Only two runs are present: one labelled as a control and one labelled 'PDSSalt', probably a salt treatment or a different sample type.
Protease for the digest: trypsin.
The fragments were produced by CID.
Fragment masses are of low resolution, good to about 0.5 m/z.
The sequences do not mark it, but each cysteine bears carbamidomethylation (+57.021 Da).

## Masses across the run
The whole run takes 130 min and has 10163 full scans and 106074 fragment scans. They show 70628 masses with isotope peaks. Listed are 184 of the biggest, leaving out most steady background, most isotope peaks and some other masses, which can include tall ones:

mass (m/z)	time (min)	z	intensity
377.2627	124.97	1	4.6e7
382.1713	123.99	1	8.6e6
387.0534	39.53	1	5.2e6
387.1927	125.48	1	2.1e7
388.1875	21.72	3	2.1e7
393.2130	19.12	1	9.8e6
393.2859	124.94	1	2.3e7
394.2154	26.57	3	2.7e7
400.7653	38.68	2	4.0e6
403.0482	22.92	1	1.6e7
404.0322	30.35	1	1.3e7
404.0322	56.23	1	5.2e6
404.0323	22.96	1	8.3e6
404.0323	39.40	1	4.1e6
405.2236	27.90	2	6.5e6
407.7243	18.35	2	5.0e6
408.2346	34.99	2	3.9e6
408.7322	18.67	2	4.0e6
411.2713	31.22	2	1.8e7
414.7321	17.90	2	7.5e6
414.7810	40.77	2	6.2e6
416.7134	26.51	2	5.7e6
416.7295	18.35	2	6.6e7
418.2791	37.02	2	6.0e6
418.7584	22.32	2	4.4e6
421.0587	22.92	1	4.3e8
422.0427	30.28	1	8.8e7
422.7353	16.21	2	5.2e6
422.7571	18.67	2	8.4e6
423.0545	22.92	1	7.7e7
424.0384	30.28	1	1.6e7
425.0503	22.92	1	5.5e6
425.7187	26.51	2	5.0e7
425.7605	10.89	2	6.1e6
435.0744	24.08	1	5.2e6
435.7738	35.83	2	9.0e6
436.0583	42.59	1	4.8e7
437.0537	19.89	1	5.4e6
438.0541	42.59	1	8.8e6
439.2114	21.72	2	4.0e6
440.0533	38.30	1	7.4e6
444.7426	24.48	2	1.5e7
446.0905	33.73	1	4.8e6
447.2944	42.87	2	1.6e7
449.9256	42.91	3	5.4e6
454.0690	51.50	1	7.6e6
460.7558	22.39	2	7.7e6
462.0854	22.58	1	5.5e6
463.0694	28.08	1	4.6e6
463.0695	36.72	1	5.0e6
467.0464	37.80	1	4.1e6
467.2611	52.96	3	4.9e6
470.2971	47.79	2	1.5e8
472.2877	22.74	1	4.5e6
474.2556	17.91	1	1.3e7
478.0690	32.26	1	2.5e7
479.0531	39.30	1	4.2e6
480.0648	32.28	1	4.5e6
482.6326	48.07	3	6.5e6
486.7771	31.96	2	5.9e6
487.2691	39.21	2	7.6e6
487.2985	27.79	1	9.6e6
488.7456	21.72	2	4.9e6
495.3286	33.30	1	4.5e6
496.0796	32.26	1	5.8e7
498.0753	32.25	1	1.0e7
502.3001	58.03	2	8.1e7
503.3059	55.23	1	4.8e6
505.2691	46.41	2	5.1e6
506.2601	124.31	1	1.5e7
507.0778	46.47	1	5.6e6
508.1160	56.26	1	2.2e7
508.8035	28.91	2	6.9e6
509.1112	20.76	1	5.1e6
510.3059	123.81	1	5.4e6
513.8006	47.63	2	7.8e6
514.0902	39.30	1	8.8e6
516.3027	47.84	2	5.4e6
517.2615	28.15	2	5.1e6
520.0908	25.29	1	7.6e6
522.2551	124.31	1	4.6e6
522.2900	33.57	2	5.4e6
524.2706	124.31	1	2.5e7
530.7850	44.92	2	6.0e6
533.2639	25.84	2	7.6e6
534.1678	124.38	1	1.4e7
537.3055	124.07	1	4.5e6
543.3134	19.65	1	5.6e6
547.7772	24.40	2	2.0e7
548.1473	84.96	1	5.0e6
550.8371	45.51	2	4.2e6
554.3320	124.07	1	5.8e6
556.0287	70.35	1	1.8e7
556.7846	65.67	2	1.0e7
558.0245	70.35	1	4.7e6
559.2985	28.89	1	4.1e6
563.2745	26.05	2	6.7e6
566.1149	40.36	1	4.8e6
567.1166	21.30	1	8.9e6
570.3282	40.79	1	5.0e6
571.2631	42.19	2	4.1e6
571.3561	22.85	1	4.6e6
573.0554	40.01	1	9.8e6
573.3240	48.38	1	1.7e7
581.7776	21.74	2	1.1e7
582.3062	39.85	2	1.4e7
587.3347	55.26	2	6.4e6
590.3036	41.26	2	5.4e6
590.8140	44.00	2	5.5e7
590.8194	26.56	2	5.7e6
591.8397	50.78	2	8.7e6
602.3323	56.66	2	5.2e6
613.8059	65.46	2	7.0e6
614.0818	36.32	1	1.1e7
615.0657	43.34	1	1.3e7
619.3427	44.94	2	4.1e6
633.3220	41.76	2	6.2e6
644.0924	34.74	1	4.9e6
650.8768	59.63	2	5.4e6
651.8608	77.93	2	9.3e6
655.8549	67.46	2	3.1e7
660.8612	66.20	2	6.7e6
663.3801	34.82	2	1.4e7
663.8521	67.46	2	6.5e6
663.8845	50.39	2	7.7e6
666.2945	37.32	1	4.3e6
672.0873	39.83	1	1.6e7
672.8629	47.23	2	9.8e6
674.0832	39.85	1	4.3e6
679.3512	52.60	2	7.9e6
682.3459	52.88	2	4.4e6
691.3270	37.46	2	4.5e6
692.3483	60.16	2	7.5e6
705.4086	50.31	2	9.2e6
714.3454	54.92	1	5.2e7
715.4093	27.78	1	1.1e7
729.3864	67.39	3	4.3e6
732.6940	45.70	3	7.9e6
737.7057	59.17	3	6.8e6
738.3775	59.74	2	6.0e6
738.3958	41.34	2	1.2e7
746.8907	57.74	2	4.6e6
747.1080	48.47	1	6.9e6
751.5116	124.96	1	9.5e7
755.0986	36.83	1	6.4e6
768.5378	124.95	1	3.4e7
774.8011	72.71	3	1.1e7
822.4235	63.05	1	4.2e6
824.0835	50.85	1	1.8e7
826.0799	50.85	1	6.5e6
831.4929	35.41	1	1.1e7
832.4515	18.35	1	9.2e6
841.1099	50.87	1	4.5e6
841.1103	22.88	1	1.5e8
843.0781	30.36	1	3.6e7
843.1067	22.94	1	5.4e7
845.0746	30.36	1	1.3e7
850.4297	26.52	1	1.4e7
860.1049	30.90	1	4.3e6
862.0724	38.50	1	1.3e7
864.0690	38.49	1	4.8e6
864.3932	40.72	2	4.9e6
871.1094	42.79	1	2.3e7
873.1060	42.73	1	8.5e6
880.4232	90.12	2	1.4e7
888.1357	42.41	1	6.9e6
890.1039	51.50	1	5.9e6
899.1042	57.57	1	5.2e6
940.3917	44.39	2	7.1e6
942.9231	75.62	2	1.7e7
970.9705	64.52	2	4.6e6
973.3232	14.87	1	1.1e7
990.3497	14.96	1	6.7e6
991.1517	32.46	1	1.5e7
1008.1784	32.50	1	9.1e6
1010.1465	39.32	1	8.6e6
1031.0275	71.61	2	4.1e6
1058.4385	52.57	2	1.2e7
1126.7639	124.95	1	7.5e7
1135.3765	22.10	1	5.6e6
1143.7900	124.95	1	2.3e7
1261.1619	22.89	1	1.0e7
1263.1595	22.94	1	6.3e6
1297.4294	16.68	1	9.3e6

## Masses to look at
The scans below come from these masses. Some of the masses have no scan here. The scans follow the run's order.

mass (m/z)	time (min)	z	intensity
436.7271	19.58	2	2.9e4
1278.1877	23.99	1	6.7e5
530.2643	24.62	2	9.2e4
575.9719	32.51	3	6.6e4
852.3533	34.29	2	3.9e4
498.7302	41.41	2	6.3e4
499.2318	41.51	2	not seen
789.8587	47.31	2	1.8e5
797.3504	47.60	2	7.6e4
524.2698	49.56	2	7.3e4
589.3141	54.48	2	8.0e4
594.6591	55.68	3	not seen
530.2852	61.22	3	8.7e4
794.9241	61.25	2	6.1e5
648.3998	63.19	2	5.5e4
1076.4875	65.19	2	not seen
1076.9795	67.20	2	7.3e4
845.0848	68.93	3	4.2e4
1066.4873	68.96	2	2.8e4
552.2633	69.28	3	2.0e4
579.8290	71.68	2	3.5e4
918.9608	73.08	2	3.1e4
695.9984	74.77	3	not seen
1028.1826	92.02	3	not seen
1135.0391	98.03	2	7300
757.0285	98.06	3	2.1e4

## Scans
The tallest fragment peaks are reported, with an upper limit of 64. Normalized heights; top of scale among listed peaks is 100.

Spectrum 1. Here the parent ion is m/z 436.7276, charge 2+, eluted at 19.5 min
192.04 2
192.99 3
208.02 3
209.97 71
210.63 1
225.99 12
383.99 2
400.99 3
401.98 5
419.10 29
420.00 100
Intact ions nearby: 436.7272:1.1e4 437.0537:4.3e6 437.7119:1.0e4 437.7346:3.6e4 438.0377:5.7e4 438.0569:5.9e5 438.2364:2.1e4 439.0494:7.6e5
Peak annotations: none made
Leading candidate: DSGGAPQLK - toss-up, 60%

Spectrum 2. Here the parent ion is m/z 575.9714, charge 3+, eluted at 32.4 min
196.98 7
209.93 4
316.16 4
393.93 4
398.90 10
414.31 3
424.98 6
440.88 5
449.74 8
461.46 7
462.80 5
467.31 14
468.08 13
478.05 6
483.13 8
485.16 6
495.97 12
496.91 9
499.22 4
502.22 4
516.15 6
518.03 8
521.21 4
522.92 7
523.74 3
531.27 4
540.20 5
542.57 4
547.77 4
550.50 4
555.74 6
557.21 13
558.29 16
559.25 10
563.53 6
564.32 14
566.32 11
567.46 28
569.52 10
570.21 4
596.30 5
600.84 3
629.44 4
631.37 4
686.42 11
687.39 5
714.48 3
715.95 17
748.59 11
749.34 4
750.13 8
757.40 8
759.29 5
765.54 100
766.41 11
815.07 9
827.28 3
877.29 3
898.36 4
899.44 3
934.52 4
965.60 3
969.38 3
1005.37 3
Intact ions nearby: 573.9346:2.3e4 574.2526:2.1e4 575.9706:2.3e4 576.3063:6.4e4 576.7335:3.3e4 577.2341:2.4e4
Peak annotations: 629.44 y6; 686.42 y7; 757.40 y8; 550.50 y12^2+; 600.84 y13^2+; 715.95 y15^2+; 765.54 y16^2+; 815.07 y17^2+; 827.28 b8; 898.36 b9; 449.74 b9^2+; 969.38 b10; 687.39 y7 isotope
Leading candidate: PVVETTAEAAAGDAKPAK - near certain, 99%

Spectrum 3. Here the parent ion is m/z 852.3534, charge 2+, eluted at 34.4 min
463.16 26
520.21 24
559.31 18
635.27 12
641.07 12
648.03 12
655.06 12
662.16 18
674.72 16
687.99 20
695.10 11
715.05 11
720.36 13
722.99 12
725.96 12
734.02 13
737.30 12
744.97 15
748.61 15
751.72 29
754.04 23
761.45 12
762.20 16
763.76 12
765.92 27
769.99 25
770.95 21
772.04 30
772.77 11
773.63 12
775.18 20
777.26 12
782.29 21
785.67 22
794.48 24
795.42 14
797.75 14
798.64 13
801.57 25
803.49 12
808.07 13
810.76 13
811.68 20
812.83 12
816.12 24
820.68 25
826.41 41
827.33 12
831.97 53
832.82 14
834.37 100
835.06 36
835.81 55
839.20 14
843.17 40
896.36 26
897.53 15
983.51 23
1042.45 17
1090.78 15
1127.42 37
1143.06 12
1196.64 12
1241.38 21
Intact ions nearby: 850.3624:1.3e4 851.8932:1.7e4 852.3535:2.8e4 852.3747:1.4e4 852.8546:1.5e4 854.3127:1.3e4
Peak annotations: 463.16 y5; 635.27 y7; 782.29 y8; 839.20 y9; 896.36 y10; 983.51 y11; 1127.42 y13; 751.72 y18^2+; 1241.38 b16; 843.17 precursor-18^2+; 897.53 y10 isotope
Leading candidate: SGGGGGGFGSSGGFGDSGSGR - near certain, 99%

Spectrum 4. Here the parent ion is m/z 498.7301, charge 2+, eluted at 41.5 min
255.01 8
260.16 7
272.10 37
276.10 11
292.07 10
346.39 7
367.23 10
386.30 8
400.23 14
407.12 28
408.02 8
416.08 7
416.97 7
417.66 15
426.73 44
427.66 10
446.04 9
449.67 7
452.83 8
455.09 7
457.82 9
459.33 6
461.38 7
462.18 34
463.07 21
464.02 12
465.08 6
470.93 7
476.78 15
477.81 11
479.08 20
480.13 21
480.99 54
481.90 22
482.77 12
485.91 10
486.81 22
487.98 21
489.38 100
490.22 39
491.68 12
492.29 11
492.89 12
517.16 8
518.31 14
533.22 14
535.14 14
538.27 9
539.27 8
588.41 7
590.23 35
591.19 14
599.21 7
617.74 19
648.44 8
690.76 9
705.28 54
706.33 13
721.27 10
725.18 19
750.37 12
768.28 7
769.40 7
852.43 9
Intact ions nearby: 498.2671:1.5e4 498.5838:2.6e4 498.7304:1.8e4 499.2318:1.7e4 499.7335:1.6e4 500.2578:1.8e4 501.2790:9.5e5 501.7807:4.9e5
Peak annotations: 276.10 y2; 462.18 y3; 533.22 y4; 590.23 y5; 705.28 y6; 852.43 y7; 426.73 y7^2+; 455.09 y8^2+; 292.07 b3; 407.12 b4; 535.14 b6; 721.27 b7; 517.16 b6-18; 489.38 precursor-18^2+; 408.02 b4 isotope; 591.19 y5 isotope; 706.33 y6 isotope
Leading candidate: SGFDGAWTR - near certain, 99%

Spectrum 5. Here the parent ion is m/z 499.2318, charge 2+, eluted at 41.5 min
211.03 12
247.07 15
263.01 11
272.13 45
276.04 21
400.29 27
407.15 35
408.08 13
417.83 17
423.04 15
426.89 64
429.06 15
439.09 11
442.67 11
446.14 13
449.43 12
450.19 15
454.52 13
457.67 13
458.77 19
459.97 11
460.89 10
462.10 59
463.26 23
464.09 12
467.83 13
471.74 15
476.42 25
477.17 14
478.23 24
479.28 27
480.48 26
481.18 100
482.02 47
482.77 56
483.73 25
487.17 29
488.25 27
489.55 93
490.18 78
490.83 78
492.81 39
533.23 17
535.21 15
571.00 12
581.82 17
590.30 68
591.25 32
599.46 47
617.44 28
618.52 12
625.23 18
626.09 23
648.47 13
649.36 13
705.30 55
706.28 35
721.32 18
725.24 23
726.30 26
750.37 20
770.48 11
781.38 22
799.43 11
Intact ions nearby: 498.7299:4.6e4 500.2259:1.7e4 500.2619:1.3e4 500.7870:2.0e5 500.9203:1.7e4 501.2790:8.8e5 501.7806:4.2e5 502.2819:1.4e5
Peak annotations: 276.04 y2; 462.10 y3; 533.23 y4; 590.30 y5; 705.30 y6; 426.89 y7^2+; 407.15 b4; 535.21 b6; 721.32 b7; 489.55 precursor-18^2+; 408.08 b4 isotope; 463.26 y3 isotope; 591.25 y5 isotope
Leading candidate: SGFDGAWTR as its M+1 isotope - near certain, 99%

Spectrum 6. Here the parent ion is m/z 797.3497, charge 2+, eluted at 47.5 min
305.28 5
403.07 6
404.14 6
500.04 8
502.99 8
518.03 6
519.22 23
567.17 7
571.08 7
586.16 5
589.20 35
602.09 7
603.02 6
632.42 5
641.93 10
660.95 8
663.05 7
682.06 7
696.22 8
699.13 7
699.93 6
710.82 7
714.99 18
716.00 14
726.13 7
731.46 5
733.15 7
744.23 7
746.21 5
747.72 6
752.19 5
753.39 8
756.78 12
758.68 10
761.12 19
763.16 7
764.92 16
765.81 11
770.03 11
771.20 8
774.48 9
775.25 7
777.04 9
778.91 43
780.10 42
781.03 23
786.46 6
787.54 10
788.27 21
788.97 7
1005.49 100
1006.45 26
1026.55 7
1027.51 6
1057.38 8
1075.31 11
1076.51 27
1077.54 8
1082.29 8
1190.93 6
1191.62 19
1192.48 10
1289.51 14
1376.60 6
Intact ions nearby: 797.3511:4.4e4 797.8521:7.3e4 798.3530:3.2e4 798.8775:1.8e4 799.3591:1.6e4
Peak annotations: 305.28 y3; 519.22 y5; 632.42 y6; 1005.49 y9; 1076.51 y10; 1191.62 y11; 660.95 y12^2+; 696.22 y13^2+; 403.07 b4; 518.03 b5; 589.20 b6; 1075.31 b10; 1289.51 b12; 1376.60 b13; 500.04 b5-18; 1057.38 b10-18; 788.27 precursor-18^2+; 1006.45 y9 isotope; 1077.54 y10 isotope; 1192.48 y11 isotope
Leading candidate: SDAEDAPM[+15.9949]EIDVSAK - near certain, 99%

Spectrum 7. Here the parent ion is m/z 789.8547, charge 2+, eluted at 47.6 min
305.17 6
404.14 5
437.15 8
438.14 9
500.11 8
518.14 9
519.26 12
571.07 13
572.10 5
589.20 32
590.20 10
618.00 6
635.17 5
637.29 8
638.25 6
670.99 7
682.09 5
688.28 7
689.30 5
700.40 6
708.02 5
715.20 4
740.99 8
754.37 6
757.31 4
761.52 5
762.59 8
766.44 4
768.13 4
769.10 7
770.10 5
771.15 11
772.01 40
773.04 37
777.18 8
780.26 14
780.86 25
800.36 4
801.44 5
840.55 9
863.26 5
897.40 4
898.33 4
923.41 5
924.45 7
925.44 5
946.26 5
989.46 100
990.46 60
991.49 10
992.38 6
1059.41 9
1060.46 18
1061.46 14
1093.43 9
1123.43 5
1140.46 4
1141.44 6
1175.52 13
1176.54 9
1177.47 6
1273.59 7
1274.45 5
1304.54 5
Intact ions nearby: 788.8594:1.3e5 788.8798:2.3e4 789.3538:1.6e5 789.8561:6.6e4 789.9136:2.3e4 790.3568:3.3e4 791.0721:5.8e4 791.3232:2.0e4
Peak annotations: 305.17 y3; 404.14 y4; 519.26 y5; 761.52 y7; 989.46 y9; 1060.46 y10; 1175.52 y11; 1304.54 y12; 688.28 y13^2+; 518.14 b5; 589.20 b6; 946.26 b9; 1059.41 b10; 1273.59 b12; 500.11 b5-18; 571.07 b6-18; 780.26 precursor-18^2+; 572.10 b6-18 isotope; 590.20 b6 isotope; 990.46 y9 isotope; 1061.46 y10 isotope; 1176.54 y11 isotope; 1274.45 b12 isotope
Leading candidate: SDAEDAPMEIDVSAK as its M+1 isotope - near certain, 99%

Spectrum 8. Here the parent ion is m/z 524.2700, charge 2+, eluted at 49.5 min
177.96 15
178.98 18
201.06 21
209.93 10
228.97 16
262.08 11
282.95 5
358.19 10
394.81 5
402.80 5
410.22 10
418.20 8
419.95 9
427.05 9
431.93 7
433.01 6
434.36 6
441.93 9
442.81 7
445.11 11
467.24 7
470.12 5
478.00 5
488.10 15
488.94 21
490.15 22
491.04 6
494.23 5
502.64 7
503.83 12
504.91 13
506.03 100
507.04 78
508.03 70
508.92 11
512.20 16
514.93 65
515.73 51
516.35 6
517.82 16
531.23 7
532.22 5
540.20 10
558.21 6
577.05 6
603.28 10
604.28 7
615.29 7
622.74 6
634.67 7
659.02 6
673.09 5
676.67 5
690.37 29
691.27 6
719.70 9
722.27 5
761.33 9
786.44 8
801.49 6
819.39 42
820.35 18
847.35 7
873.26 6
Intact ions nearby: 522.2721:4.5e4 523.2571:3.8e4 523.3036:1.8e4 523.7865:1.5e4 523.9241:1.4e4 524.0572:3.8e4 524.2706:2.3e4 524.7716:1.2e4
Peak annotations: 262.08 y2; 490.15 y4; 603.28 y5; 690.37 y6; 819.39 y7; 410.22 y7^2+; 228.97 b2; 358.19 b3; 445.11 b4; 558.21 b5; 786.44 b7; 873.26 b8; 427.05 b4-18; 540.20 b5-18; 201.06 a2; 514.93 precursor-18^2+; 491.04 y4 isotope; 691.27 y6 isotope; 820.35 y7 isotope
Leading candidate: DIESLDLSR - near certain, 99%

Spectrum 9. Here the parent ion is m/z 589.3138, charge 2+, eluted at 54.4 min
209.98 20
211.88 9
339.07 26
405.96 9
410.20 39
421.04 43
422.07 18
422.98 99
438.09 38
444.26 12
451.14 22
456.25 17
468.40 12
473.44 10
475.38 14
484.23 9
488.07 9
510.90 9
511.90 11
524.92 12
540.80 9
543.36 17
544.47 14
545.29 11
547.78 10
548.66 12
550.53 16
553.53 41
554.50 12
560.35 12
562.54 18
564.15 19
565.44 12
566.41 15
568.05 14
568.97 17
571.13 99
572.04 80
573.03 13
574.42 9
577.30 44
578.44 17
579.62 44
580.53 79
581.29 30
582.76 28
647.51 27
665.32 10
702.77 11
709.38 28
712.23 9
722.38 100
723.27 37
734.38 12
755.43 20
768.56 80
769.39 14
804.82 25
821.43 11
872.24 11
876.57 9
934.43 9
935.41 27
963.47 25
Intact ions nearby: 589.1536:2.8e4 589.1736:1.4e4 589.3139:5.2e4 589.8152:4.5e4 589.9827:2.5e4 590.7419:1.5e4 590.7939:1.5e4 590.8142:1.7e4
Peak annotations: 451.14 y3; 665.32 y5; 722.38 y6; 821.43 y7; 935.41 y8; 468.40 y8^2+; 524.92 y9^2+; 456.25 b4; 339.07 b3-18; 438.09 b4-18; 709.38 b7-18; 580.53 precursor-18^2+; 723.27 y6 isotope
Leading candidate: ELNVGDVYLR - near certain, 98%

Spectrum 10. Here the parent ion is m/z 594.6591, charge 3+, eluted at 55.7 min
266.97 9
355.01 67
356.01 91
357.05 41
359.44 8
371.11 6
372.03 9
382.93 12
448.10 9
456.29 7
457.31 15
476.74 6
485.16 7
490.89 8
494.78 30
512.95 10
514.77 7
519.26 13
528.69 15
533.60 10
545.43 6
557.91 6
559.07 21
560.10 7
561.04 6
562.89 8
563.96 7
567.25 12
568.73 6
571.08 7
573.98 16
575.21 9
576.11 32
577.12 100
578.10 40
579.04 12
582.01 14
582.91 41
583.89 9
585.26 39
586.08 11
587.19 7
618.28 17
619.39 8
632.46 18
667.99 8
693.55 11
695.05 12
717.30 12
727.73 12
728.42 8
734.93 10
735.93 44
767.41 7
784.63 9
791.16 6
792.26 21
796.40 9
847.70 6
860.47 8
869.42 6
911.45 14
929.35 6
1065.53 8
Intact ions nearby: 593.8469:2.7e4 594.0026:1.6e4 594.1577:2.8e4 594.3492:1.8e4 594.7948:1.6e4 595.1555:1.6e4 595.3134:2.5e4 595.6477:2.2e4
Peak annotations: 448.10 y4; 519.26 y5; 618.28 y6; 717.30 y7; 359.44 y7^2+; 457.31 y9^2+; 514.77 y10^2+; 693.55 y14^2+; 869.42 b9; 1065.53 b11; 533.60 b11^2+; 582.91 b12^2+; 632.46 b13^2+; 667.99 b14^2+; 573.98 b12-18^2+; 619.39 y6 isotope
Leading candidate: IAVITQGADPVVVAEDGK - very likely, 90%

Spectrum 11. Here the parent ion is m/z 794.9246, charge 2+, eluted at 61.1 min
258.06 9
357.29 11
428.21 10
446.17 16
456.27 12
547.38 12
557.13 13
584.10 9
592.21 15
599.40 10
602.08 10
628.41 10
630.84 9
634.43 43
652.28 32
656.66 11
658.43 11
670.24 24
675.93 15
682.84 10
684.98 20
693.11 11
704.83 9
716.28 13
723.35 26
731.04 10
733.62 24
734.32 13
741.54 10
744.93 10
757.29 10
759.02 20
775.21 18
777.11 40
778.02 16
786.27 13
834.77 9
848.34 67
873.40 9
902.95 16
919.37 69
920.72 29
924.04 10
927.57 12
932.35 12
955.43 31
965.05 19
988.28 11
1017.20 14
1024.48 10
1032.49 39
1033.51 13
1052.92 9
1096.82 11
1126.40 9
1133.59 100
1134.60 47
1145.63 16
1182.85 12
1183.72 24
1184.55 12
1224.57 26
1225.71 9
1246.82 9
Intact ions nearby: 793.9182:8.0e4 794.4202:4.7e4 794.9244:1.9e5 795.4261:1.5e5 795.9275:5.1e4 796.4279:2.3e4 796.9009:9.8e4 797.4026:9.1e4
Peak annotations: 446.17 y4; 547.38 y5; 634.43 y6; 848.34 y8; 919.37 y9; 1032.49 y10; 1133.59 y11; 456.27 b5; 557.13 b6; 670.24 b7; 955.43 b10; 716.28 y7-17; 723.35 b8-18; 1024.48 b11-18; 1224.57 b13-18; 258.06 a3 or y2-18; 428.21 a5 or y4-18; 652.28 b7-18 or y13^2+; 1033.51 y10 isotope; 1134.60 y11 isotope; 1225.71 b13-18 isotope
Leading candidate: AVDGITLADVSTVAEK - near certain, 99%

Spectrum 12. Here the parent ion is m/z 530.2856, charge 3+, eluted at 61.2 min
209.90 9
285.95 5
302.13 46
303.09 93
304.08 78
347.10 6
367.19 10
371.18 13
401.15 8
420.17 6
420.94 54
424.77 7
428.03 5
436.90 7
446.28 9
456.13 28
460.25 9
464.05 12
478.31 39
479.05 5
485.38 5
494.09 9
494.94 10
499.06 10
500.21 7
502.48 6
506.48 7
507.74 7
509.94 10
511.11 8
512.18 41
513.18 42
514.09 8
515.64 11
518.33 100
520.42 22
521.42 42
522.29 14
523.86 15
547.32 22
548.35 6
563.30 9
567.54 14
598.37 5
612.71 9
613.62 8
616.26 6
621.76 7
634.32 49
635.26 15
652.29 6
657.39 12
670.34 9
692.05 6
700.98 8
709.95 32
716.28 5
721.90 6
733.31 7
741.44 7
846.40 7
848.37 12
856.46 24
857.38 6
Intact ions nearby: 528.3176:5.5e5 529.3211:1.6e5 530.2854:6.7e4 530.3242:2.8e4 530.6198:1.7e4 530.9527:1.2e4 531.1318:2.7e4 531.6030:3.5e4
The same neutral mass as scan 11, at another charge and at about the same time. Shared peaks include that scan's b5, b7, y4, y5, y6 and y8.
Peak annotations: 347.10 y3; 446.28 y4; 547.32 y5; 634.32 y6; 733.31 y7; 367.19 y7^2+; 848.37 y8; 424.77 y8^2+; 460.25 y9^2+; 567.54 y11^2+; 709.95 y14^2+; 456.13 b5; 670.34 b7; 741.44 b8; 371.18 b8^2+; 856.46 b9; 478.31 b10^2+; 657.39 b14^2+; 721.90 b15^2+; 563.30 b12-18^2+; 548.35 y5 isotope; 635.26 y6 isotope; 857.38 b9 isotope
Leading candidate: AVDGITLADVSTVAEK - near certain, 99%

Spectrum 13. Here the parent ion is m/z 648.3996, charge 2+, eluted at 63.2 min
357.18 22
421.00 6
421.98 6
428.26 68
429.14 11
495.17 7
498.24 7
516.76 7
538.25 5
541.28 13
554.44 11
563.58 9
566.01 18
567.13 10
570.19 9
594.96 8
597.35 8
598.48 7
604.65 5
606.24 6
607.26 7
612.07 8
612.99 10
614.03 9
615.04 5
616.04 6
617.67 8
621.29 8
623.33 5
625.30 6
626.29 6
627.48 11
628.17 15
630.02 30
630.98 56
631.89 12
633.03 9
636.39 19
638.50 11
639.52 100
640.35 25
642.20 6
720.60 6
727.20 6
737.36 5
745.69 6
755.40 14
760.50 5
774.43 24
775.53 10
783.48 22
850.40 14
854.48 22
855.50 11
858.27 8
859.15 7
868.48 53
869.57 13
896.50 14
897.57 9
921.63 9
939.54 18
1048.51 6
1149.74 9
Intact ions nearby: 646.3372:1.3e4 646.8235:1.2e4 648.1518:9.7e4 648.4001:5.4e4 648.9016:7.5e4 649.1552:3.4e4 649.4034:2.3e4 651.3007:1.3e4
Peak annotations: 357.18 y3; 428.26 y4; 541.28 y5; 783.48 y7; 896.50 y8; 563.58 y10^2+; 642.20 b6; 755.40 b7; 868.48 b8; 939.54 b9; 1149.74 b11; 495.17 b5-18; 625.30 b6-17; 737.36 b7-18; 850.40 b8-18; 639.52 precursor-18^2+; 429.14 y4 isotope; 869.57 b8 isotope; 897.57 y8 isotope
Leading candidate: LGTQLEILAPIK - near certain, 99%

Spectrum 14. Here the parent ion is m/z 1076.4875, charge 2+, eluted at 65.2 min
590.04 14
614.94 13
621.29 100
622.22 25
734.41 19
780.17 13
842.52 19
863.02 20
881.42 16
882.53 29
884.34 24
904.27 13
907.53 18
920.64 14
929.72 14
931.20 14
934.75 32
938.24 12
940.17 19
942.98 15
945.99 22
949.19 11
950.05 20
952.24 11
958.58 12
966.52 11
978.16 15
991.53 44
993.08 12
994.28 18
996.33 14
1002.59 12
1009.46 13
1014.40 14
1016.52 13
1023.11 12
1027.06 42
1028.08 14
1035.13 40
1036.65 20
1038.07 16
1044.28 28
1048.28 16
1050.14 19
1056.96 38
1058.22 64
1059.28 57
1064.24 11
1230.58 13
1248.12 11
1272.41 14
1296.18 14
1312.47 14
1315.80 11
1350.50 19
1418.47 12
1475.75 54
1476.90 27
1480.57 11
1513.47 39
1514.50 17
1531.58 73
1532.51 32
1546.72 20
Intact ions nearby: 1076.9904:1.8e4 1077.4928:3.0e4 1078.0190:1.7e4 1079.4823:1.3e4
Peak annotations: 621.29 y5; 734.41 y6; 881.42 y7; 1475.75 y12; 1546.72 y13; 1418.47 b12; 1531.58 b13; 622.22 y5 isotope; 1476.90 y12 isotope; 1532.51 b13 isotope
Leading candidate: ESTQCAPNGYYFIPVYDK - very likely, 90%

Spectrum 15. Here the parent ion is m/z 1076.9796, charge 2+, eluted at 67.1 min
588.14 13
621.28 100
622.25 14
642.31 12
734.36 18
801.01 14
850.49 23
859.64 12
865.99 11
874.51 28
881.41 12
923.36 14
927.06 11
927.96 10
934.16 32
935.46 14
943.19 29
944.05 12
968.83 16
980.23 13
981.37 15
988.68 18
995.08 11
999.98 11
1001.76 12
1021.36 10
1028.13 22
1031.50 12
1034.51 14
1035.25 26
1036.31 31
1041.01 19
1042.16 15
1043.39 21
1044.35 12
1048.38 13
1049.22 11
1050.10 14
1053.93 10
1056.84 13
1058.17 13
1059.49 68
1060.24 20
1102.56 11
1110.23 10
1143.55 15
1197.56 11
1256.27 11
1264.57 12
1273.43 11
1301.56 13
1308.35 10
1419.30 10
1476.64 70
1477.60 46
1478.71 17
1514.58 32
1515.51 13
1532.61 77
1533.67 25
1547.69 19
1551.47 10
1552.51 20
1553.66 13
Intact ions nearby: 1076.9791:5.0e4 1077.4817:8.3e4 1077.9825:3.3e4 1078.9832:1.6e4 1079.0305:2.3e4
Against scan 14, the neutral mass is about 0.98 Da heavier. Recurring here: that scan's y5, y6 and y7.
Peak annotations: 621.28 y5; 734.36 y6; 881.41 y7; 1264.57 y10; 1476.64 y12; 1547.69 y13; 1532.61 b13; 588.14 b5-18; 1514.58 b13-18; 622.25 y5 isotope; 1477.60 y12 isotope; 1515.51 b13-18 isotope; 1533.67 b13 isotope
Leading candidate: ESTQCAPN[+0.9840]GYYFIPVYDK - very likely, 90%

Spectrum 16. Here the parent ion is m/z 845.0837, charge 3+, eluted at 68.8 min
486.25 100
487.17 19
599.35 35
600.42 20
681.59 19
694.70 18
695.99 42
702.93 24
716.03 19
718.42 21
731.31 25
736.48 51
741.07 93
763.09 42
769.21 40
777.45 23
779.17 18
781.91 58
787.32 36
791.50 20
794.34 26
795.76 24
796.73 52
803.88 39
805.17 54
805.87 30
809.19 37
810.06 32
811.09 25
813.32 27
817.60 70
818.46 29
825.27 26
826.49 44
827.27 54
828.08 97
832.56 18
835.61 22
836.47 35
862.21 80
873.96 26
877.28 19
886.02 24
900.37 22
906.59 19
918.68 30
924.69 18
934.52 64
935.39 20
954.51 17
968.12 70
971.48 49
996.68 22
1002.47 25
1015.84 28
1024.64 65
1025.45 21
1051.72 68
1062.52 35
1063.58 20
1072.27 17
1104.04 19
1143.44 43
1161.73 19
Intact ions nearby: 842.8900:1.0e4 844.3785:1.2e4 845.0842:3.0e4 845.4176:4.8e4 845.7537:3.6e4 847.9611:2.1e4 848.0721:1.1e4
Peak annotations: 486.25 y4; 599.35 y5; 934.52 y8; 1062.52 y9; 1161.73 y10; 695.99 y12^2+; 731.31 y13^2+; 781.91 y14^2+; 817.60 y15^2+; 873.96 y16^2+; 1051.72 y19^2+; 787.32 b8; 900.37 b9; 971.48 b10; 1143.44 b12; 736.48 b15^2+; 968.12 b19^2+; 1024.64 b20^2+; 791.50 b16-18^2+; 487.17 y4 isotope; 935.39 y8 isotope; 1063.58 y9 isotope
Leading candidate: AGDSTPEELATATQVQGDYLPITR - near certain, 99%

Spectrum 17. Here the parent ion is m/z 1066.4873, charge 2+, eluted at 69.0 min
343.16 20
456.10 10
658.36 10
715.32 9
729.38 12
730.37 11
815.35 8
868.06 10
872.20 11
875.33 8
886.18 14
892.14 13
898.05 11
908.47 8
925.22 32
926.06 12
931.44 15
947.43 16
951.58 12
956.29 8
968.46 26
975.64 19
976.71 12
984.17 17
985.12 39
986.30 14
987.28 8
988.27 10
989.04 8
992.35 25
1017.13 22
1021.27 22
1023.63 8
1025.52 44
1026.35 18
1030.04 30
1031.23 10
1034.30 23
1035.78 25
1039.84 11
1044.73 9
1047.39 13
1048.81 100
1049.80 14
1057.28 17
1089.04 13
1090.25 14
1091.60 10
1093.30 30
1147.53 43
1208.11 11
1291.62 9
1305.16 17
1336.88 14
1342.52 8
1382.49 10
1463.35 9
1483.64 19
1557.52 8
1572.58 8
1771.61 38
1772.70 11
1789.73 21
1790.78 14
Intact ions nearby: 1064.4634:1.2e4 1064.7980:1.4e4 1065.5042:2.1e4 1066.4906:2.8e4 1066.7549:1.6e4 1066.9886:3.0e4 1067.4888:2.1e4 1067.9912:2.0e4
Peak annotations: 343.16 y3; 658.36 y6; 729.38 y7; 1147.53 y11; 1572.58 y14; 1789.73 b16; 1557.52 b14-18; 1057.28 precursor-18^2+; 1790.78 b16 isotope
Leading candidate: AMLDEYYVGDMDATTIPAR - near certain, 99%

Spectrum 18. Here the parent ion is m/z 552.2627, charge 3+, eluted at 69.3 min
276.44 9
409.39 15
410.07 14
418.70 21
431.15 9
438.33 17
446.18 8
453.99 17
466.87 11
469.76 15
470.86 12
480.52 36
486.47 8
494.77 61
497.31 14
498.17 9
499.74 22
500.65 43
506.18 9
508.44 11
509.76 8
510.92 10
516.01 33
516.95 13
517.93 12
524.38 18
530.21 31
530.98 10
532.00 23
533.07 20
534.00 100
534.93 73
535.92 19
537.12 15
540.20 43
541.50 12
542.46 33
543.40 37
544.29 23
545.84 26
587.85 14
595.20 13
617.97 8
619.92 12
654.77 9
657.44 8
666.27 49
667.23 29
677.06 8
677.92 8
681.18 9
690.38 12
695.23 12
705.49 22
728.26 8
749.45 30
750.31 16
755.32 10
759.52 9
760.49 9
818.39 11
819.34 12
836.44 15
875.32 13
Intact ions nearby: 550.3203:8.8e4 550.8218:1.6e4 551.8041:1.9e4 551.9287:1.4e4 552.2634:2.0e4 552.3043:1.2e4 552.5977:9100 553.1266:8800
Peak annotations: 480.52 y3; 666.27 y5; 705.49 b6; 818.39 b7; 438.33 b8^2+; 494.77 b9^2+; 530.21 b10^2+; 587.85 b11^2+; 681.18 b12^2+; 543.40 b4-18; 410.07 b7^2+ or y7-18^2+
Leading candidate: YHMESGLGLADWFK as its M+1 isotope - near certain, 99%

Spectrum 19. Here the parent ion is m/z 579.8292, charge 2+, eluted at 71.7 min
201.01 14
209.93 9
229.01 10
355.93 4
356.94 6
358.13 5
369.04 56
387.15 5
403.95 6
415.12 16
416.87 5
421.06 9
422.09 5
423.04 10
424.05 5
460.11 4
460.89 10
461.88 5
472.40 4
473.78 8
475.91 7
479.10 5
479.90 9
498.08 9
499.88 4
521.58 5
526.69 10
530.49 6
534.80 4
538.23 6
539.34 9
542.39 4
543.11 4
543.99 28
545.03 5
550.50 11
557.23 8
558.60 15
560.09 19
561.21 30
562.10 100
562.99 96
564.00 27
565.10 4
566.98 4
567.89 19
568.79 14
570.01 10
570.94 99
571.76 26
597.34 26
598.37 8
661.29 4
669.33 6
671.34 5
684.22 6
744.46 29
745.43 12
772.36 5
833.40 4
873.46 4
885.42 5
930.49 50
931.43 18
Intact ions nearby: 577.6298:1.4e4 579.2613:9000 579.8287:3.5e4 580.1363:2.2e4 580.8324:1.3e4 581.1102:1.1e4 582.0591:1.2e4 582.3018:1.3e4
Peak annotations: 597.34 y5; 744.46 y6; 873.46 y7; 930.49 y8; 229.01 b2; 415.12 b4; 562.10 b5; 772.36 b7; 885.42 b8; 201.01 a2; 570.94 precursor-18^2+; 598.37 y5 isotope; 745.43 y6 isotope; 931.43 y8 isotope
Leading candidate: DIGEFPLIVR - near certain, 99%

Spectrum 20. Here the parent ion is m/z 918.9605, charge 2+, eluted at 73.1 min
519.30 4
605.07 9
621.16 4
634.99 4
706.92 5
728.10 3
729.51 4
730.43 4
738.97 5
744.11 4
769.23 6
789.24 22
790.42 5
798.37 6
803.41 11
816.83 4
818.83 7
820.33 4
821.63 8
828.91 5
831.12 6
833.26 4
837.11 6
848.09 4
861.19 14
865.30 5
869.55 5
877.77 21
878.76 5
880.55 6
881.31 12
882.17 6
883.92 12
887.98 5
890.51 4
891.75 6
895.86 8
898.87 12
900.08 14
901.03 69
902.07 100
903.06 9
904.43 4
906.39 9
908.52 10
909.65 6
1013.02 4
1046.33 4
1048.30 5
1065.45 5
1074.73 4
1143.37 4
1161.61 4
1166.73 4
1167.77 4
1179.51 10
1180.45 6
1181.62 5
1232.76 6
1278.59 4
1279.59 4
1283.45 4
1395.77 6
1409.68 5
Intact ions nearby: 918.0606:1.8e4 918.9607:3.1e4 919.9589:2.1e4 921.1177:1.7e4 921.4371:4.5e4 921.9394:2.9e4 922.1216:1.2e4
Peak annotations: 605.07 y5; 789.24 y7; 902.07 y8; 1065.45 y9; 1179.51 y10; 1278.59 y11; 1409.68 y12; 790.42 y7 isotope; 903.06 y8 isotope; 1180.45 y10 isotope
Leading candidate: VSLQMVNYLALDEADR - near certain, 99%

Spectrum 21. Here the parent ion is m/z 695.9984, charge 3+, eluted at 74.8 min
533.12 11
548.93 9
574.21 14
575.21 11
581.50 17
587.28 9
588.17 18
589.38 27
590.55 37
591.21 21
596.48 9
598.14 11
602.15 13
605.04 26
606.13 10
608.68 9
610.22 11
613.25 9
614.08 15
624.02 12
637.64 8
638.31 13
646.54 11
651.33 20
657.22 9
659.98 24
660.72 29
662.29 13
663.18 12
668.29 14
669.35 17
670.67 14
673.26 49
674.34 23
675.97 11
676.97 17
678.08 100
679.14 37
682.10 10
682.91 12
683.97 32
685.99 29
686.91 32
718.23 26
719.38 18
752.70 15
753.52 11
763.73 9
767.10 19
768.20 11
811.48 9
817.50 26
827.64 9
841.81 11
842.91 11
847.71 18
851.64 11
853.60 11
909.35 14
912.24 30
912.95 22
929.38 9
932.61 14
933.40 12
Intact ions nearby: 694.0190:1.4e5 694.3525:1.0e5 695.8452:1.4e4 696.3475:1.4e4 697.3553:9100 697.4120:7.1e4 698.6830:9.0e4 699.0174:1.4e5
Peak annotations: 811.48 y7; 847.71 y14^2+; 912.24 y15^2+; 533.12 y9^2+ or y5; 589.38 b9^2+ or y10^2+
Leading candidate: DFEECNILRPFMGDTIK as its M+1 isotope - long shot, 30%

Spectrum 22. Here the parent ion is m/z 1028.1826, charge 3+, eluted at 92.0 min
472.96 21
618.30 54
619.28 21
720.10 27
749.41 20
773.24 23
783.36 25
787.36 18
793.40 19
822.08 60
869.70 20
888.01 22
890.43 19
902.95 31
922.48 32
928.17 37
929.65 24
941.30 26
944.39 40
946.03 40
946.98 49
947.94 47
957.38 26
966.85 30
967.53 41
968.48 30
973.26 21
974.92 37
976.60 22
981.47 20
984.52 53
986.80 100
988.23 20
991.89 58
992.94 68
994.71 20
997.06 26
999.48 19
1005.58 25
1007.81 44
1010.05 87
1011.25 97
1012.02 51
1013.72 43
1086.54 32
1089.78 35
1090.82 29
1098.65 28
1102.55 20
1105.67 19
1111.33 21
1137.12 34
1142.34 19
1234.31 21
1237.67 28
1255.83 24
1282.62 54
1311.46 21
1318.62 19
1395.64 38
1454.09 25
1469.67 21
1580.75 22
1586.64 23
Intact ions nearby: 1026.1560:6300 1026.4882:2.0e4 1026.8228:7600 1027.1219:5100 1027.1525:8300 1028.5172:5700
Peak annotations: 618.30 y5; 967.53 y7; 1311.46 y11; 1234.31 y23^2+; 1282.62 y24^2+; 1318.62 y25^2+; 773.24 b8; 1086.54 b11; 793.40 b16^2+; 822.08 b17^2+; 1454.09 b28^2+; 1237.67 y10-17; 1102.55 y20-18^2+; 1142.34 b23-18^2+; 619.28 y5 isotope; 968.48 y7 isotope
Leading candidate: EAFVAPSASLIGDVEVGQGSSIWYGCILR as its M+1 isotope - very likely, 90%

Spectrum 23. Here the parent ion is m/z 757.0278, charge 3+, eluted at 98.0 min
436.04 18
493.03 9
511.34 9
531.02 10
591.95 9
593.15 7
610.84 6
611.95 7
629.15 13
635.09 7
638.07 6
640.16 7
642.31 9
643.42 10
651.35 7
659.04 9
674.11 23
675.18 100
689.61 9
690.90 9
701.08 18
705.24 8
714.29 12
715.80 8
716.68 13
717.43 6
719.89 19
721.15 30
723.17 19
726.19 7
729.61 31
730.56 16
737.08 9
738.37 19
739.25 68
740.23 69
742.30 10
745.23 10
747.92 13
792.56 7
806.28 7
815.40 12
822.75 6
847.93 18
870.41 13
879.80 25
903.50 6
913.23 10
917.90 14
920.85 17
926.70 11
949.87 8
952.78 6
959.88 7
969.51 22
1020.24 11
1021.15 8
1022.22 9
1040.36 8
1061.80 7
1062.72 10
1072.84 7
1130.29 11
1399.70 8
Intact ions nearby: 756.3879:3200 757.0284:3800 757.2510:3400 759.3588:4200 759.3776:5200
Peak annotations: 436.04 y4; 493.03 y5; 640.16 y6; 870.41 y8; 969.51 y9; 1040.36 y10; 635.09 y12^2+; 920.85 y17^2+; 629.15 b6; 742.30 b7; 1130.29 b10; 1399.70 b13; 815.40 b15^2+; 1061.80 b20^2+; 723.17 y7-18; 806.28 b15-18^2+; 879.80 b16-18^2+; 714.29 a7
Leading candidate: IDEAAEIMQEVAVETFGSMAK - near certain, 99%

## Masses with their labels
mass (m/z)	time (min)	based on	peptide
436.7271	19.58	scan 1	DSGGAPQLK (uncertain)
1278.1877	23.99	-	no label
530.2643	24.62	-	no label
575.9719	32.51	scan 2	PVVETTAEAAAGDAKPAK
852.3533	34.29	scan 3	SGGGGGGFGSSGGFGDSGSGR
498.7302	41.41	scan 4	SGFDGAWTR
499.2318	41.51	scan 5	SGFDGAWTR as its M+1 isotope
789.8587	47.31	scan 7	SDAEDAPMEIDVSAK as its M+1 isotope
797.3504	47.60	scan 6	SDAEDAPM[+15.9949]EIDVSAK
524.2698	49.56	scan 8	DIESLDLSR
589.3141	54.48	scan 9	ELNVGDVYLR
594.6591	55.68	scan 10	IAVITQGADPVVVAEDGK
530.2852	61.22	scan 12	AVDGITLADVSTVAEK
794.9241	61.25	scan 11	AVDGITLADVSTVAEK
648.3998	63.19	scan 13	LGTQLEILAPIK
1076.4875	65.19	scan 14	ESTQCAPNGYYFIPVYDK
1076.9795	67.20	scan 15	ESTQCAPN[+0.9840]GYYFIPVYDK
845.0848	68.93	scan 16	AGDSTPEELATATQVQGDYLPITR
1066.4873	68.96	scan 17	AMLDEYYVGDMDATTIPAR
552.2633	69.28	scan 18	YHMESGLGLADWFK as its M+1 isotope
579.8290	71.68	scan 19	DIGEFPLIVR
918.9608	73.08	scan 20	VSLQMVNYLALDEADR
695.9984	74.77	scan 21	DFEECNILRPFMGDTIK as its M+1 isotope (only a guess)
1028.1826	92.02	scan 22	EAFVAPSASLIGDVEVGQGSSIWYGCILR as its M+1 isotope
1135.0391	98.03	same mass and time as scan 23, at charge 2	IDEAAEIMQEVAVETFGSMAK
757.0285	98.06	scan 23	IDEAAEIMQEVAVETFGSMAK